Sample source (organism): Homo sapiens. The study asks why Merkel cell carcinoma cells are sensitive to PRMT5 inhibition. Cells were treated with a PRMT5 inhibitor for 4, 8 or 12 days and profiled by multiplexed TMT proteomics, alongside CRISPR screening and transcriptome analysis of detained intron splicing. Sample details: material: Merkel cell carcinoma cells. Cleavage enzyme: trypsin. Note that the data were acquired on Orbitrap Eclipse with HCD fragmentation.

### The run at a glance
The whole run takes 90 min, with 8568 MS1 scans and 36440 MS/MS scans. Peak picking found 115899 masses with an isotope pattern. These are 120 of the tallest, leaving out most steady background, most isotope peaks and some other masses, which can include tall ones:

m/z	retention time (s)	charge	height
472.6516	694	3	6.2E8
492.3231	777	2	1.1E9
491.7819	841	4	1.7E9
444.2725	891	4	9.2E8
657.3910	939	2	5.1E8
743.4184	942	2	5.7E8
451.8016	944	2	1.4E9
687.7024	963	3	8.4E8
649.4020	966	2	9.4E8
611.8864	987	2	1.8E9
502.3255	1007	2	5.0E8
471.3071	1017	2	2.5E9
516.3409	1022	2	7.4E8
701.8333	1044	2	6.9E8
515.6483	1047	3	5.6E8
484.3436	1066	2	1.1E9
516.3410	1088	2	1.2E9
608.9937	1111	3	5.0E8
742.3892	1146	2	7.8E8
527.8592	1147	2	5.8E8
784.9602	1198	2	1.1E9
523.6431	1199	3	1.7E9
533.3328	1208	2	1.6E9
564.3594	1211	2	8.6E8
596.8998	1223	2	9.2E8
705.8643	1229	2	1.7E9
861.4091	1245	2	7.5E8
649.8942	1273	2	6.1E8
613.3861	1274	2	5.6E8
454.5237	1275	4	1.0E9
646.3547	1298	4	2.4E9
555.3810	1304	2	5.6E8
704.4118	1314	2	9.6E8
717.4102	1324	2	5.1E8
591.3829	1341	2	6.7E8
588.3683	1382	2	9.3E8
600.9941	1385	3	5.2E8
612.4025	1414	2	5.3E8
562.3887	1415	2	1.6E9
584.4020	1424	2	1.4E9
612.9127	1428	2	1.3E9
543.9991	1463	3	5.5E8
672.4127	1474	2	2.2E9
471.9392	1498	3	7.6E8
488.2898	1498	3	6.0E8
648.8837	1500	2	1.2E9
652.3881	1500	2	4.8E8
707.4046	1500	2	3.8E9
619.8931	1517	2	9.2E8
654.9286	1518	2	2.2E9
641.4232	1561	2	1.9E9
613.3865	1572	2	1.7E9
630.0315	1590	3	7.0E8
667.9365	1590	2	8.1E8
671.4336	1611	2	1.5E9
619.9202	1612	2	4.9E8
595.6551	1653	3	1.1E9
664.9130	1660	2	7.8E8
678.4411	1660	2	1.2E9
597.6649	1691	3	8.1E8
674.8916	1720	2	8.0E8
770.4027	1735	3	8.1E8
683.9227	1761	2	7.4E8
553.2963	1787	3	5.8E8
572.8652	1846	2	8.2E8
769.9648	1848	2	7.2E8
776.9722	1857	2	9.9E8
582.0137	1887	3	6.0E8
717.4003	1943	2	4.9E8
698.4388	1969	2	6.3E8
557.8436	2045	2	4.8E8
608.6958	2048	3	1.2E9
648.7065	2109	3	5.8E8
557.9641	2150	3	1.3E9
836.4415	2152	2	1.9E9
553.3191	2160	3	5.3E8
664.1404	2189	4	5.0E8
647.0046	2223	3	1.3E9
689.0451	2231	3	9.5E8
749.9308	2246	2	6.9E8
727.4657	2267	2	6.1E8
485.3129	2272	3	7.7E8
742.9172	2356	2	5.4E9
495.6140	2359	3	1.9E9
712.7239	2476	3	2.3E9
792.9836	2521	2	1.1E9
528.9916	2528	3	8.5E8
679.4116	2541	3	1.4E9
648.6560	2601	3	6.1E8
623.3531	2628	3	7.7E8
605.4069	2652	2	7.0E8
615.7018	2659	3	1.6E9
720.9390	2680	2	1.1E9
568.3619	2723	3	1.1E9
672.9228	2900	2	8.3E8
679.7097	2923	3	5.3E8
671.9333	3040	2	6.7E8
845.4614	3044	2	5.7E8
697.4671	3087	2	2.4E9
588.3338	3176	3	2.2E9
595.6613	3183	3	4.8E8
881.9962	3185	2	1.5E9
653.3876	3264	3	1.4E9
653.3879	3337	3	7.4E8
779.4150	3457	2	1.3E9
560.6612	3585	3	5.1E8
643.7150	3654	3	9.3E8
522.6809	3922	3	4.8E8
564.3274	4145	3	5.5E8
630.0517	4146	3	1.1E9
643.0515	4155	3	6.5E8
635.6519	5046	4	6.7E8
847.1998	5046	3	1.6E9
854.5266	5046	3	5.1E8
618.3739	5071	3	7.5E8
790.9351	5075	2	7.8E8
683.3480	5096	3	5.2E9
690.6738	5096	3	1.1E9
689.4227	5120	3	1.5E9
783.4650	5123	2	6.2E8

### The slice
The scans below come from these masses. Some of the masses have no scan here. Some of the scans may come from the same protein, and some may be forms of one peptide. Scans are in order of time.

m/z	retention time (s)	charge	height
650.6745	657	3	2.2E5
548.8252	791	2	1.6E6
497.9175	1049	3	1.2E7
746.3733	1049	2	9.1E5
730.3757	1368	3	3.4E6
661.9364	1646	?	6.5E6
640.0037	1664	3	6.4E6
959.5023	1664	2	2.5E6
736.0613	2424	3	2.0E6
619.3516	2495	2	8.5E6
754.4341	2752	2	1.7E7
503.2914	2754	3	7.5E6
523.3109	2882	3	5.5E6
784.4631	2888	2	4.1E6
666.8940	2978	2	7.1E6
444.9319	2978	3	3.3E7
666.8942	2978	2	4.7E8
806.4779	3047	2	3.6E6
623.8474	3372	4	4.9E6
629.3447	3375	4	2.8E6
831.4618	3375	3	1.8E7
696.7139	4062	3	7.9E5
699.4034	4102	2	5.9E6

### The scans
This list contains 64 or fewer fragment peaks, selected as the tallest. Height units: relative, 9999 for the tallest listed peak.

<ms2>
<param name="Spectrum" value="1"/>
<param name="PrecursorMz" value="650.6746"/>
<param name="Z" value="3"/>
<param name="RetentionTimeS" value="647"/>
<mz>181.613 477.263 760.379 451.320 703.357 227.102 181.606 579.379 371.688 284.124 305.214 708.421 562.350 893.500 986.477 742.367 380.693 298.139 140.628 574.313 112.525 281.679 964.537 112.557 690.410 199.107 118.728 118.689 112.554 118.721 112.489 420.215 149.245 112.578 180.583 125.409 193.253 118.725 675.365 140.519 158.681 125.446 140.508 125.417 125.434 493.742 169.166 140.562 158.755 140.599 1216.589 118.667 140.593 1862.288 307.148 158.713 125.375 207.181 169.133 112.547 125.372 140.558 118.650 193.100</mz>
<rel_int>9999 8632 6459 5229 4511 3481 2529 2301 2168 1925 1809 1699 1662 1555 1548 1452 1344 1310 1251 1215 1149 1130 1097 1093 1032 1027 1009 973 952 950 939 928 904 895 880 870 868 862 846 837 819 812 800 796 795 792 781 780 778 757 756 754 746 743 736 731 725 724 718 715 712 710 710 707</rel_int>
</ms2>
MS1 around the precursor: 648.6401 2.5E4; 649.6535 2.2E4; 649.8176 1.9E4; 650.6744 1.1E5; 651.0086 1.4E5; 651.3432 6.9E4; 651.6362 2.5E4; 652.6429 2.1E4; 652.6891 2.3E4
Top hit: (tmtpro)-GDPEGPEAGGAEQK(tmtpro)
P(correct): 99%
Source protein: Iroquois-class homeodomain protein IRX-5 (IRX5, P78411)
Matched peaks:
mz,ion
281.679,y2-NH3^2
284.124,internal PEG
298.139,internal PEA
305.214,whole tag
451.320,y1
477.263,b2
562.350,y2-NH3
574.313,b3
579.379,y2
675.365,a4
690.410,y3-H2O
703.357,b4
708.421,y3
742.367,b5-H2O
760.379,b5
893.500,y6
964.537,y7
986.477,b7

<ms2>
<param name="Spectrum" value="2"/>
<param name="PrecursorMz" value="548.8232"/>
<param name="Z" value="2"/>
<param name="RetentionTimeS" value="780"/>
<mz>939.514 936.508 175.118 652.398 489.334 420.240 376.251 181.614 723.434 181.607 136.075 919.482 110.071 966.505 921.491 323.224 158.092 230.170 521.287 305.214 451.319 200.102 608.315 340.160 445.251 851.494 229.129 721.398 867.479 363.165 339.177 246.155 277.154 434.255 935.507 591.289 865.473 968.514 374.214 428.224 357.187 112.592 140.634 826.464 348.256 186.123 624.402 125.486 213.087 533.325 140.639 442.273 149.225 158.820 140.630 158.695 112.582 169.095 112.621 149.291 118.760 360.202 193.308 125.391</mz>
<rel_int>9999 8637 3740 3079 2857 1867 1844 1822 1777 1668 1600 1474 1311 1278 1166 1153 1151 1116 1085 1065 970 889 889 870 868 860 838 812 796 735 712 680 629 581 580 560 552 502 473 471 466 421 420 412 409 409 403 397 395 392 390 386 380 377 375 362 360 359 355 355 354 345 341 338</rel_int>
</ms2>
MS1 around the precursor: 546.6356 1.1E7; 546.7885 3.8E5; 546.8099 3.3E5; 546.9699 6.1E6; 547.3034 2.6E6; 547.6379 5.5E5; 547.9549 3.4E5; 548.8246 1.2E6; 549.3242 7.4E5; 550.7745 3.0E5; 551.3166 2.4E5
Top hit: (tmtpro)-ALYAQAR
P(correct): 99%
Source protein: Inter-alpha-trypsin inhibitor heavy chain H2 (ITIH2, P19823)
Matched peaks:
mz,ion
136.075,Y immonium
158.092,y1-NH3
175.118,y1
229.129,y2-NH3
246.155,y2
305.214,whole tag
348.256,a1
357.187,y3-NH3
363.165,internal YAQ
374.214,y3
376.251,b1
428.224,y4-NH3
445.251,y4
489.334,b2
591.289,y5-NH3
608.315,y5
624.402,a3
652.398,b3
721.398,y6
723.434,b4
851.494,b5

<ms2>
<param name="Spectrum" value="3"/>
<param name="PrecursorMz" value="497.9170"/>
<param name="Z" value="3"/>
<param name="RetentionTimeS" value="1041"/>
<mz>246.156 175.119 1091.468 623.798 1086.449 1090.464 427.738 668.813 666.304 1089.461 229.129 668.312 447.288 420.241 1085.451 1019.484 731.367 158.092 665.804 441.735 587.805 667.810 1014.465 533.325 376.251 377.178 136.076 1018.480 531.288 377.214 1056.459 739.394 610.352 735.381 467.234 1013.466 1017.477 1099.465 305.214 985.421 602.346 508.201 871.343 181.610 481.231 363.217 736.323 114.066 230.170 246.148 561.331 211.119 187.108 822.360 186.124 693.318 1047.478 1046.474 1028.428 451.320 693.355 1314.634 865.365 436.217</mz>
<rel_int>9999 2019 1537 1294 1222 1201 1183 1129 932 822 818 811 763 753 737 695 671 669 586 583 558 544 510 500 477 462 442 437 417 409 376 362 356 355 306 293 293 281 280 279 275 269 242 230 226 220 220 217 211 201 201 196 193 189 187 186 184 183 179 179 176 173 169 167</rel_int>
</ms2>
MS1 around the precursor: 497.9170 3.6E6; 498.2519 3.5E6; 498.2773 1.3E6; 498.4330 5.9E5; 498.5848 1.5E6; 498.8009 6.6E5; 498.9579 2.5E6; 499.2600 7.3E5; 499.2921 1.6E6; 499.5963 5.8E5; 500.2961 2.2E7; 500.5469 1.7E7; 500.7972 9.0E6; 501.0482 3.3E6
Top hit: (tmtpro)-AAYEAELGDAR, carrying a sodium ion in place of a proton (+21.982 Da) at an undetermined site
P(correct): 90%
Source protein: Prelamin-A/C (LMNA, P02545)
Matched peaks:
mz,ion
136.076,Y immonium
158.092,y1-NH3
175.119,y1
229.129,y2-NH3
246.156,y2
305.214,whole tag
376.251,b1
377.178,y7^2
447.288,b2
531.288,y5
610.352,b3
736.323,y7-NH3
739.394,b4
865.365,y8-NH3
1028.428,y9-NH3
1099.465,y10-NH3

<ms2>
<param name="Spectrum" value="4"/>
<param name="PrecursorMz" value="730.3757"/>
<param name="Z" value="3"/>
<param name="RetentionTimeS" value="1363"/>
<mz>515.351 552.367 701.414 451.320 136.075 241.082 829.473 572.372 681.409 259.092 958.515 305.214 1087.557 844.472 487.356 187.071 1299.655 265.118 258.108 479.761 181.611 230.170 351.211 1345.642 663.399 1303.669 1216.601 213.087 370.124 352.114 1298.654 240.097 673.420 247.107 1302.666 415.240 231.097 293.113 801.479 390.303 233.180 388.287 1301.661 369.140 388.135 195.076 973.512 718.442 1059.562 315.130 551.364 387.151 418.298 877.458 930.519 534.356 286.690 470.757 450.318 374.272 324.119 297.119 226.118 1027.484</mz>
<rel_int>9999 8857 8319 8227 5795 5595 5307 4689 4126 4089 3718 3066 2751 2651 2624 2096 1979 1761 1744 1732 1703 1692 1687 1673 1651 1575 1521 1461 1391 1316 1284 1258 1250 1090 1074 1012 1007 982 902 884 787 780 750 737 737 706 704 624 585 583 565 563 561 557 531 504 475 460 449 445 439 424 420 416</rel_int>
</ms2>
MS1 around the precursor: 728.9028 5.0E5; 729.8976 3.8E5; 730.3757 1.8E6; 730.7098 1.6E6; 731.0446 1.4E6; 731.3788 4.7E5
Top hit: (tmtpro)-PIGEQEEEEYETK(tmtpro)
P(correct): 99%
Source protein: E3 ubiquitin-protein ligase HECTD1 (HECTD1, Q9ULT8)
Matched peaks:
mz,ion
136.075,Y immonium
187.071,internal GE
213.087,internal ET-H2O
231.097,internal ET
240.097,internal EQ-H2O
241.082,internal EE-H2O
258.108,internal EQ
259.092,internal EE
265.118,internal EY-CO
293.113,internal EY
297.119,internal GEQ-H2O
305.214,whole tag
315.130,internal GEQ
369.140,internal EQE-H2O
370.124,internal EEE-H2O
374.272,a1
387.151,internal EQE
388.135,internal EEE
451.320,y1
487.356,a2
515.351,b2
534.356,y2-H2O
552.367,y2
572.372,b3
663.399,y3-H2O
673.420,a4
681.409,y3
701.414,b4
801.479,a5
829.473,b5
844.472,y4
930.519,a6
958.515,b6
973.512,y5
1059.562,a7
1087.557,b7
1216.601,b8
1345.642,b9

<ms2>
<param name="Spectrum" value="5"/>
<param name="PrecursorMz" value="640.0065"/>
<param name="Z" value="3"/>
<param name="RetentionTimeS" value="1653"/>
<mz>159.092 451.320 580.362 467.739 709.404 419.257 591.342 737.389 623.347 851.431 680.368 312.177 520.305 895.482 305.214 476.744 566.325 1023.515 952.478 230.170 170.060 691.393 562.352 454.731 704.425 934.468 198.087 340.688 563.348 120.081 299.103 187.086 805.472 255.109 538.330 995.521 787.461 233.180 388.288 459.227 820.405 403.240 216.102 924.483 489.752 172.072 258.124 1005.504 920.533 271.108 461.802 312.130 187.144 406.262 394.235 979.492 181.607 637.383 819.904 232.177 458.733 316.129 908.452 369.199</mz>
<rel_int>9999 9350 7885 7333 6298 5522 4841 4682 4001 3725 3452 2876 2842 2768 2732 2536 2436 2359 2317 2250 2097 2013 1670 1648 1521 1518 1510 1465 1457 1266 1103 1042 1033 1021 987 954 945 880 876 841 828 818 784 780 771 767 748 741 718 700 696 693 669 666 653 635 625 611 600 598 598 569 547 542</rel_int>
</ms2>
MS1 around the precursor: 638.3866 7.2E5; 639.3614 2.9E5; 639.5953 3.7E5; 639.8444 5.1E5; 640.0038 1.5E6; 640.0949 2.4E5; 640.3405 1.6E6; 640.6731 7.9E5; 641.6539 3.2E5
Top hit: (tmtpro)-NFGGGNTAWEEK(tmtpro)
P(correct): 99%
Source protein: Protein disulfide isomerase CRELD2 (CRELD2, Q6UXH1)
Matched peaks:
mz,ion
120.081,F immonium
159.092,W immonium
172.072,internal GN
258.124,internal AW
305.214,whole tag
316.129,internal WE
419.257,b1
451.320,y1
538.330,a2
562.352,y2-H2O
566.325,b2
580.362,y2
623.347,b3
680.368,b4
691.393,y3-H2O
709.404,y3
737.389,b5
851.431,b6
895.482,y4
924.483,a7
934.468,b7-H2O
952.478,b7
995.521,a8
1005.504,b8-H2O
1023.515,b8

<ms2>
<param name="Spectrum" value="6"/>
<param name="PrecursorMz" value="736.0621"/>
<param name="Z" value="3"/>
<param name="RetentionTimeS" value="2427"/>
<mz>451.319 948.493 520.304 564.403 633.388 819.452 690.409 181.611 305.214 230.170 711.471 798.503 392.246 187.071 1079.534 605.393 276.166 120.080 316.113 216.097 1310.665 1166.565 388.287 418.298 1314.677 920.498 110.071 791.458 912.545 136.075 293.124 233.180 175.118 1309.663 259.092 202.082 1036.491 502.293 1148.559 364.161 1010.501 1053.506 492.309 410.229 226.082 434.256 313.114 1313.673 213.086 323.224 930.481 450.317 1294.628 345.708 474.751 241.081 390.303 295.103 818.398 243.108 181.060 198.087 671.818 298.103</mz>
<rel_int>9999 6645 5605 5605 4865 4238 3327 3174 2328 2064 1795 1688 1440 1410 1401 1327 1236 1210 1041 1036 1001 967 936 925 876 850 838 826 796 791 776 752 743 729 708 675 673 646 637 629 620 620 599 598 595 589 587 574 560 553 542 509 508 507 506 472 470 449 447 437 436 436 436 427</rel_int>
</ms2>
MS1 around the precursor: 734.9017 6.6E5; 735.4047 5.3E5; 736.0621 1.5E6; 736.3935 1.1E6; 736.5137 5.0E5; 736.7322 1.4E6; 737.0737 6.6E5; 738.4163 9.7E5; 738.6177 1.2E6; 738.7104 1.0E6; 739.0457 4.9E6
Top hit: (tmtpro)-ALGSGMAVDC(cam)STLTSK(tmtpro)
P(correct): 65%
Source protein: Tumor-associated calcium signal transducer 2 (TACSTD2, P09758), if the peptide is right
Matched peaks:
mz,ion
202.082,internal GSG
305.214,whole tag
451.319,y1
605.393,a4
633.388,b4
690.409,b5
1314.677,y9

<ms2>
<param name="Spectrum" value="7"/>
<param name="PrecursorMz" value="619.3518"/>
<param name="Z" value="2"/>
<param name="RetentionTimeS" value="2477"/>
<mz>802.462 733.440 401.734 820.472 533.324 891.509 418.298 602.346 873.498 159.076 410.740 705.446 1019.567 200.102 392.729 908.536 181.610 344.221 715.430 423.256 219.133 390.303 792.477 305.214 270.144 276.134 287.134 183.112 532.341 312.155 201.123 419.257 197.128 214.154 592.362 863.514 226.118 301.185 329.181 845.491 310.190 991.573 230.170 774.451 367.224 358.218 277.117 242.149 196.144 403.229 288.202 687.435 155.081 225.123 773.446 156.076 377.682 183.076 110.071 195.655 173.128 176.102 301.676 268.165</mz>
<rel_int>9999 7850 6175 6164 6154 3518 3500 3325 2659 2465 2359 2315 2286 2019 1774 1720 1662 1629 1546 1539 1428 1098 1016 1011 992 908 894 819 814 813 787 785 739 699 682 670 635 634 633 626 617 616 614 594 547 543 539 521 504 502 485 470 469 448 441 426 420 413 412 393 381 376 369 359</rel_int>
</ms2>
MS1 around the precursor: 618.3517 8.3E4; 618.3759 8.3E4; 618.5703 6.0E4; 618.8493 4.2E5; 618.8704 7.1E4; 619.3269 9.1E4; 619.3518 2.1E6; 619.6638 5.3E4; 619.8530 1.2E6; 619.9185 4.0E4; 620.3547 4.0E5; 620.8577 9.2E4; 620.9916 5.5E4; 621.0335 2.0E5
Top hit: (tmtpro)-IDSLSAQLS
P(correct): 99%
Source protein: Prelamin-A/C (LMNA, P02545)
Matched peaks:
mz,ion
159.076,internal SA
200.102,internal AQ
201.123,y2-H2O
214.154,internal QL-CO
219.133,y2
242.149,internal QL
287.134,internal SAQ
305.214,whole tag
329.181,y3-H2O
390.303,a1
418.298,b1
533.324,b2
592.362,a3
602.346,b3-H2O
705.446,a4
715.430,b4-H2O
733.440,b4
792.477,a5
802.462,b5-H2O
820.472,b5
863.514,a6
873.498,b6-H2O
891.509,b6
991.573,a7
1019.567,b7

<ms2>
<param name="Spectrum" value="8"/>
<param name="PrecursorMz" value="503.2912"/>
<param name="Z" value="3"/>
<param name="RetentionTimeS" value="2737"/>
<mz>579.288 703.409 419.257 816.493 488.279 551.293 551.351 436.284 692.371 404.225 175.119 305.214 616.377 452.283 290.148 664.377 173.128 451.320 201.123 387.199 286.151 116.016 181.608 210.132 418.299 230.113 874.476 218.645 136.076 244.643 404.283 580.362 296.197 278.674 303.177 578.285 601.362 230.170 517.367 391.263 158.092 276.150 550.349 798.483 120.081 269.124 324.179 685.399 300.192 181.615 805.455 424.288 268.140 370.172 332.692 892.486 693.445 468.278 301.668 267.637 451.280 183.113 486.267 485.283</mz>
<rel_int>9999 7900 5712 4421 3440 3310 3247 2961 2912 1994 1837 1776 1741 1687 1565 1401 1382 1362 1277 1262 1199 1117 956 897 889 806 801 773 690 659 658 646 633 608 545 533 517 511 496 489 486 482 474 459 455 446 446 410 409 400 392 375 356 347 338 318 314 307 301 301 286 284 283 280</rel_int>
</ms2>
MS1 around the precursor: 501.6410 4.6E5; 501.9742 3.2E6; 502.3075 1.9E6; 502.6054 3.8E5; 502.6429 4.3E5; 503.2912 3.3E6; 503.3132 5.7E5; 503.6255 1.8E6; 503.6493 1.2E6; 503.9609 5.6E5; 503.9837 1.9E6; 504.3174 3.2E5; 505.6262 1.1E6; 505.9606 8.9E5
Top hit: (tmtpro)-NC(cam)IISLVTQR
P(correct): 99%
Source protein: Exosome complex component RRP4 (EXOSC2, Q13868)
Matched peaks:
mz,ion
158.092,y1-NH3
173.128,internal IS-CO
175.119,y1
183.113,internal IS-H2O
201.123,internal IS
230.113,internal TQ
286.151,y2-NH3
300.192,internal SLV
303.177,y2
305.214,whole tag
387.199,y3-NH3
391.263,a1
404.225,y3
419.257,b1
485.283,y4-H2O
486.267,y4-NH3
551.293,a2
579.288,b2
616.377,y5
664.377,a3
685.399,y6-H2O
692.371,b3
703.409,y6
798.483,y7-H2O
805.455,b4
816.493,y7
874.476,b5-H2O
892.486,b5

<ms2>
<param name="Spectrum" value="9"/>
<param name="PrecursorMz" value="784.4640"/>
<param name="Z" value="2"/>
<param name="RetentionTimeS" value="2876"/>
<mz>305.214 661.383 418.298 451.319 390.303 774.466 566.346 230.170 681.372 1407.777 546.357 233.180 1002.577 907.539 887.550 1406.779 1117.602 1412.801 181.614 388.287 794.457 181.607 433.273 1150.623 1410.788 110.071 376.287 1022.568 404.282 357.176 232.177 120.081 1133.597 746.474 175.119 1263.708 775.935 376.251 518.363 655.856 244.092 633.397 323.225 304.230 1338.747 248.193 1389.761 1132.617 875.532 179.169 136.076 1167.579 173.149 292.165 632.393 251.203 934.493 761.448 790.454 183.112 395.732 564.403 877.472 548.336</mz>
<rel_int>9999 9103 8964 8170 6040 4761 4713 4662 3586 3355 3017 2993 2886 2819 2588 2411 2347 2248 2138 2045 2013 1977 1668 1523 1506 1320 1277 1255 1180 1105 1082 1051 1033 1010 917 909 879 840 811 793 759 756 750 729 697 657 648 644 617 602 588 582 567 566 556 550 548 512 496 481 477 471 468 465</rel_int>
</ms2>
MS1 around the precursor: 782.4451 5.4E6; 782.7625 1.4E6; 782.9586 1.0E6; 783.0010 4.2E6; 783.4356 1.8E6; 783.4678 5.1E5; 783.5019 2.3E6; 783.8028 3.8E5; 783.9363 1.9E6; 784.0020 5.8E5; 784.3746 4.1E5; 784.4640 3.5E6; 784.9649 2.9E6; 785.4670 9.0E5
Top hit: (tmtpro)-IQDLIDDK(tmtpro)
P(correct): 99%
Source protein: Pachytene checkpoint protein 2 homolog (TRIP13, Q15645)
Matched peaks:
mz,ion
244.092,internal QD
305.214,whole tag
357.176,internal QDL
390.303,a1
418.298,b1
451.319,y1
518.363,a2
546.357,b2
548.336,y2-H2O
566.346,y2
661.383,b3
681.372,y3
746.474,a4
774.466,b4
794.457,y4
887.550,b5
907.539,y5
1002.577,b6
1022.568,y6
1117.602,b7
1132.617,y7-H2O
1133.597,y7-NH3
1150.623,y7

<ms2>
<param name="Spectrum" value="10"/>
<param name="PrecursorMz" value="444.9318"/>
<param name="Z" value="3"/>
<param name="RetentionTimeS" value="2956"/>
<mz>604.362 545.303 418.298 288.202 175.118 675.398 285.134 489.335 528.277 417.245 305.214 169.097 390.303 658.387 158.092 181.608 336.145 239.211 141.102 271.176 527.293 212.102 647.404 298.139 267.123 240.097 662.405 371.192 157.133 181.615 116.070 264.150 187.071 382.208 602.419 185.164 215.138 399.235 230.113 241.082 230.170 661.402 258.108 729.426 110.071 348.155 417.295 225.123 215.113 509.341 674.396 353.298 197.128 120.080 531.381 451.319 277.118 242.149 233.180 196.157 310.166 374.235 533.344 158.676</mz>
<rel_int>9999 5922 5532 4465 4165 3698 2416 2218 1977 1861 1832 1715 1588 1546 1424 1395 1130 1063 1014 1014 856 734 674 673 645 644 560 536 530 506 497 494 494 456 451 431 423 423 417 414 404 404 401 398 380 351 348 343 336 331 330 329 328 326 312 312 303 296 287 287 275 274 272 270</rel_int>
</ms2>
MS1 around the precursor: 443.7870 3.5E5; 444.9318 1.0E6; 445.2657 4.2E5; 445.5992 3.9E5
Top hit: (tmtpro)-LADALQELR
P(correct): 99%
Source protein: Prelamin-A/C (LMNA, P02545)
Matched peaks:
mz,ion
158.092,y1-NH3
175.118,y1
187.071,internal AD
230.113,internal QE-CO
240.097,internal QE-H2O
242.149,internal LQ
258.108,internal QE
264.150,y4-H2O^2
271.176,y2-NH3
288.202,y2
305.214,whole tag
371.192,internal LQE
390.303,a1
399.235,y3-H2O
417.245,y3
418.298,b1
489.335,b2
527.293,y4-H2O
528.277,y4-NH3
545.303,y4
604.362,b3
647.404,a4
658.387,y5
675.398,b4
729.426,y6

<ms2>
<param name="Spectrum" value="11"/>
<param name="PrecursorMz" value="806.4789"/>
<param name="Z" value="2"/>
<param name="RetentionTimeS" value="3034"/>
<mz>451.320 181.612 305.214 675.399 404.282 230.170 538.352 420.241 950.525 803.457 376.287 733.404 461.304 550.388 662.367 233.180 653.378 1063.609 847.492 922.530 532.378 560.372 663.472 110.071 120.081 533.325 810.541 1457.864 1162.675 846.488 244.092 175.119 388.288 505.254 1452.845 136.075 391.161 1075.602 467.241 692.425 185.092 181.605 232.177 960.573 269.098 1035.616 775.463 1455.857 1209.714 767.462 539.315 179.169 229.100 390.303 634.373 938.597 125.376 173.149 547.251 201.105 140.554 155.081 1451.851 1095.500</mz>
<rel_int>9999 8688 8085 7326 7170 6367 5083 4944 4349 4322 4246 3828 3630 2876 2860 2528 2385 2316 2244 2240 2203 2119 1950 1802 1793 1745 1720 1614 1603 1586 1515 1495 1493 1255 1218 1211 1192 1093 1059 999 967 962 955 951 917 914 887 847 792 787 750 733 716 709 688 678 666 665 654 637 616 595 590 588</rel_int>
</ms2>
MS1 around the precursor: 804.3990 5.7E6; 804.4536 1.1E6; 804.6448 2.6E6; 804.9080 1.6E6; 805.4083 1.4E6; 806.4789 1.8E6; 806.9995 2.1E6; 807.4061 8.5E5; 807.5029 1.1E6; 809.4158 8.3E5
Top hit: (tmtpro)-DLEALLN(deam)SK(tmtpro)
P(correct): 99%
Source protein: Prelamin-A/C (LMNA, P02545)
Matched peaks:
mz,ion
305.214,whole tag
420.241,b1
451.320,y1
533.325,b2
538.352,y2
634.373,a3
653.378,y3
662.367,b3
733.404,b4
846.488,b5

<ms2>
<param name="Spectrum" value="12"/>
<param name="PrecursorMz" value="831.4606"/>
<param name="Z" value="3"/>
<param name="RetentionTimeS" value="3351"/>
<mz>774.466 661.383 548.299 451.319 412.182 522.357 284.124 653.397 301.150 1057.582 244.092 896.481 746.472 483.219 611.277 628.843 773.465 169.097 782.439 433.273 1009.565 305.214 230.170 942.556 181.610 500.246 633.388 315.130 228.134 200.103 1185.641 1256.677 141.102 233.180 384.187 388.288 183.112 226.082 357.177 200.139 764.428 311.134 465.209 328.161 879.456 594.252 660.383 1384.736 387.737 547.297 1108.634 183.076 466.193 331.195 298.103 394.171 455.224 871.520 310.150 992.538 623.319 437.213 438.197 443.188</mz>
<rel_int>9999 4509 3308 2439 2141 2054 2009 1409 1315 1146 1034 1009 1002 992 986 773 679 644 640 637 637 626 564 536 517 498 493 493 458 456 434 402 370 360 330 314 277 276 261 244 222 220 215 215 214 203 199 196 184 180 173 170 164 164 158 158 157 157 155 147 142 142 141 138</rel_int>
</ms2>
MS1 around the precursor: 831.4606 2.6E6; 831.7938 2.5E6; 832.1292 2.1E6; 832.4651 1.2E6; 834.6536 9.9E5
Top hit: (tmtpro)-QDLLPADQAQVLNEMAK(tmtpro)
P(correct): 99%
Source protein: Protein TMED8 (TMED8, Q6PL24)
Matched peaks:
mz,ion
141.102,internal PA-CO
169.097,internal PA
200.103,internal QA
200.139,internal QV-CO
228.134,internal QV
244.092,internal DQ
284.124,internal PAD
305.214,whole tag
315.130,internal ADQ
328.161,internal QAQ
357.177,internal LNE
412.182,internal PADQ
433.273,b1
443.188,internal DQAQ
451.319,y1
483.219,internal PADQA
522.357,y2
548.299,b2
611.277,internal PADQAQ
633.388,a3
653.397,y3
661.383,b3
746.472,a4
764.428,y4-H2O
774.466,b4
782.439,y4
871.520,b5
879.456,y5-NH3
896.481,y5
942.556,b6
992.538,y6-NH3
1009.565,y6
1057.582,b7
1108.634,y7
1185.641,b8
1256.677,b9
1384.736,b10

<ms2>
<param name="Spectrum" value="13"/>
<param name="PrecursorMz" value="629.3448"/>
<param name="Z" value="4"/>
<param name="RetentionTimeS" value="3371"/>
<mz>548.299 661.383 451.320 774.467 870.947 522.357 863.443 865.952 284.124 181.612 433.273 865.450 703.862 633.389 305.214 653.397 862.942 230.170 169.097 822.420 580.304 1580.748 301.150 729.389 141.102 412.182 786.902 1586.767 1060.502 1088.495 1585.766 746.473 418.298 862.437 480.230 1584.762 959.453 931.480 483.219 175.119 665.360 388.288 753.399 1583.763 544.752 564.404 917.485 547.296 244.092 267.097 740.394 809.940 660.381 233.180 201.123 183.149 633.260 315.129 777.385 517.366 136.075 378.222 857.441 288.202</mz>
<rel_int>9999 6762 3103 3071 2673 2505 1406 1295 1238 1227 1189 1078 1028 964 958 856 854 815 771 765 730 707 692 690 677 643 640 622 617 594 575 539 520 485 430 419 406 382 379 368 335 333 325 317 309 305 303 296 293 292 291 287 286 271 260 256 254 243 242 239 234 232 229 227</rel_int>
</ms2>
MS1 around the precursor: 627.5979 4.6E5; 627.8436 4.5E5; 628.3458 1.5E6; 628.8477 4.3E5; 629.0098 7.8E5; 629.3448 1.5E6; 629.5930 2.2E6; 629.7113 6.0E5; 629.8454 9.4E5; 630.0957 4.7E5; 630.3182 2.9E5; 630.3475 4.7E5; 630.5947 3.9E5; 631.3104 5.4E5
Top hit: no reliable match

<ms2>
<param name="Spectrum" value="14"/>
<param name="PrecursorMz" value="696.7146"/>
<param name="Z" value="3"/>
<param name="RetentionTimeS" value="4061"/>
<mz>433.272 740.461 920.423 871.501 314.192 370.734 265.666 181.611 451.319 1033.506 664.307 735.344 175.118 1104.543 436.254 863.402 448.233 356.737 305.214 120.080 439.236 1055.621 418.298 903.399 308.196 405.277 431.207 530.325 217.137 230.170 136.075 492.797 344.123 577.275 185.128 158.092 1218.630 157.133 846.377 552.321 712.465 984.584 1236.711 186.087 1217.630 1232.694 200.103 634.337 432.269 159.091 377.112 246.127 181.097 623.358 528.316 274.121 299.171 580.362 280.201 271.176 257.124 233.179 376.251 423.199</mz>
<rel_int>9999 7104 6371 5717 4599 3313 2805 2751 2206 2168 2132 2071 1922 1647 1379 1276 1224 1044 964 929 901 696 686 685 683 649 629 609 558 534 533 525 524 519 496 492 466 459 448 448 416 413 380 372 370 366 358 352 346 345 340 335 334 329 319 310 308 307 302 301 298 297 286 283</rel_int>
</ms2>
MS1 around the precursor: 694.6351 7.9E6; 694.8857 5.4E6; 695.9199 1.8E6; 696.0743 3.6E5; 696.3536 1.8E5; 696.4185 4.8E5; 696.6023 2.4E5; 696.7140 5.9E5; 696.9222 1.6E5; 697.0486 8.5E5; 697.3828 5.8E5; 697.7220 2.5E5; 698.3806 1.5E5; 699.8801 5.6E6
Top hit: (tmtpro)-QPPLMLALGQASEC(cam)LR
P(correct): 99%
Source protein: Ran-binding protein 10 (RANBP10, Q6VN20)
Matched peaks:
mz,ion
157.133,internal LA-CO
158.092,y1-NH3
175.118,y1
185.128,internal LA
186.087,internal GQ
200.103,internal QA
246.127,internal C(cam)L-CO
257.124,internal GQA
271.176,y2-NH3
274.121,internal C(cam)L
299.171,internal LGQ
305.214,whole tag
308.196,internal PPL
377.112,internal SEC(cam)
405.277,a1
423.199,y7-H2O^2
431.207,y3-NH3
433.272,b1
439.236,internal PPLM
448.233,y3
530.325,b2
552.321,internal PPLML
577.275,y4
623.358,internal PPLMLA
664.307,y5
712.465,a4
735.344,y6
740.461,b4
846.377,y7-NH3
863.402,y7
871.501,b5
903.399,y8-NH3
920.423,y8
984.584,b6
1033.506,y9
1055.621,b7
1104.543,y10
1217.630,y11
1218.630,y11 isotope

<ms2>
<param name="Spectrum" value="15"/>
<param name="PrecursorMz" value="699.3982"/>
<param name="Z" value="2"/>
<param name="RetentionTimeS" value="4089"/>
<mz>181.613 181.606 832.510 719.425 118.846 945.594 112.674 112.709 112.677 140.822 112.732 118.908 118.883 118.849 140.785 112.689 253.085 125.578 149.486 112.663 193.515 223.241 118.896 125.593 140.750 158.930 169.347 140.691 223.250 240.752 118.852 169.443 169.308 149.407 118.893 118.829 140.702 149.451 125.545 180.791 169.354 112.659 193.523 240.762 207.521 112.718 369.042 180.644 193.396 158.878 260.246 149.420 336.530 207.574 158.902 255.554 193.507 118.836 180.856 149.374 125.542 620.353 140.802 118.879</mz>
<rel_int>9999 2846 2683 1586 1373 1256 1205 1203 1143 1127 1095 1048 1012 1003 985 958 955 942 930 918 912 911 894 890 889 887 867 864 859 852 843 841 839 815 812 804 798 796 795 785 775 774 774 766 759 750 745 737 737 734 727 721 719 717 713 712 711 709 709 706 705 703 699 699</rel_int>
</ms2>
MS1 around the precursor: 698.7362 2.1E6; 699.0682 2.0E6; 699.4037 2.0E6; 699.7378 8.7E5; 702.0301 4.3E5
Top hit: (tmtpro)-LDSVLLLSSM(ox)
P(correct): 70%
Source protein: Exosome complex component RRP4 (EXOSC2, Q13868), if the peptide is right
Matched peaks:
mz,ion
253.085,y2
620.353,b3
719.425,b4
832.510,b5
945.594,b6

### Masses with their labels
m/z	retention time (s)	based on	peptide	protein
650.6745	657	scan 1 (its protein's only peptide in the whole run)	(tmtpro)-GDPEGPEAGGAEQK(tmtpro)	IRX5 (rests on one peptide)
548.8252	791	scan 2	(tmtpro)-ALYAQAR	ITIH2
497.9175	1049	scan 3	(tmtpro)-AAYEAELGDAR with a sodium ion in place of a proton (+21.982 Da) (unlocalised)	LMNA
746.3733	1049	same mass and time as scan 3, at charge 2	(tmtpro)-AAYEAELGDAR with a sodium ion in place of a proton (+21.982 Da) (unlocalised)	LMNA
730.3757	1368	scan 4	(tmtpro)-PIGEQEEEEYETK(tmtpro)	HECTD1
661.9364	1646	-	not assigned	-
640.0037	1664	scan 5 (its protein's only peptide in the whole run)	(tmtpro)-NFGGGNTAWEEK(tmtpro)	CRELD2 (rests on one peptide)
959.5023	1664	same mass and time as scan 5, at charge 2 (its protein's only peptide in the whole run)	(tmtpro)-NFGGGNTAWEEK(tmtpro)	CRELD2 (rests on one peptide)
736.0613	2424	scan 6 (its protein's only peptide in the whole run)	(tmtpro)-ALGSGMAVDC(cam)STLTSK(tmtpro) (uncertain)	TACSTD2, if the peptide is right (rests on one peptide)
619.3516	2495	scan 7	(tmtpro)-IDSLSAQLS	LMNA
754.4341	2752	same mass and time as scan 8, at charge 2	(tmtpro)-NC(cam)IISLVTQR	EXOSC2
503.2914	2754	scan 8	(tmtpro)-NC(cam)IISLVTQR	EXOSC2
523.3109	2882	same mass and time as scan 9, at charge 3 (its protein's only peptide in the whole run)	(tmtpro)-IQDLIDDK(tmtpro)	TRIP13 (rests on one peptide)
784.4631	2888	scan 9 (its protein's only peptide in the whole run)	(tmtpro)-IQDLIDDK(tmtpro)	TRIP13 (rests on one peptide)
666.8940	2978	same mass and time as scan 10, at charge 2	(tmtpro)-LADALQELR	LMNA
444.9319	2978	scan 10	(tmtpro)-LADALQELR	LMNA
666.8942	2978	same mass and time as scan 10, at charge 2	(tmtpro)-LADALQELR	LMNA
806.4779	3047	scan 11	(tmtpro)-DLEALLN(deam)SK(tmtpro)	LMNA
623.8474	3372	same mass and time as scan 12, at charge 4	(tmtpro)-QDLLPADQAQVLNEMAK(tmtpro)	TMED8
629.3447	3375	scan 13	not assigned	-
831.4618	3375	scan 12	(tmtpro)-QDLLPADQAQVLNEMAK(tmtpro)	TMED8
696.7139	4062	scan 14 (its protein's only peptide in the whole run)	(tmtpro)-QPPLMLALGQASEC(cam)LR	RANBP10 (rests on one peptide)
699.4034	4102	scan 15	(tmtpro)-LDSVLLLSSM(ox) (uncertain)	EXOSC2, if the peptide is right

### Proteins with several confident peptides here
- Scans 3, 7, 10 and 11: 4 peptides of Prelamin-A/C (LMNA, P02545). These scans cover residues 79-89, 136-144, 241-249 and 299-307 of its 664 residues.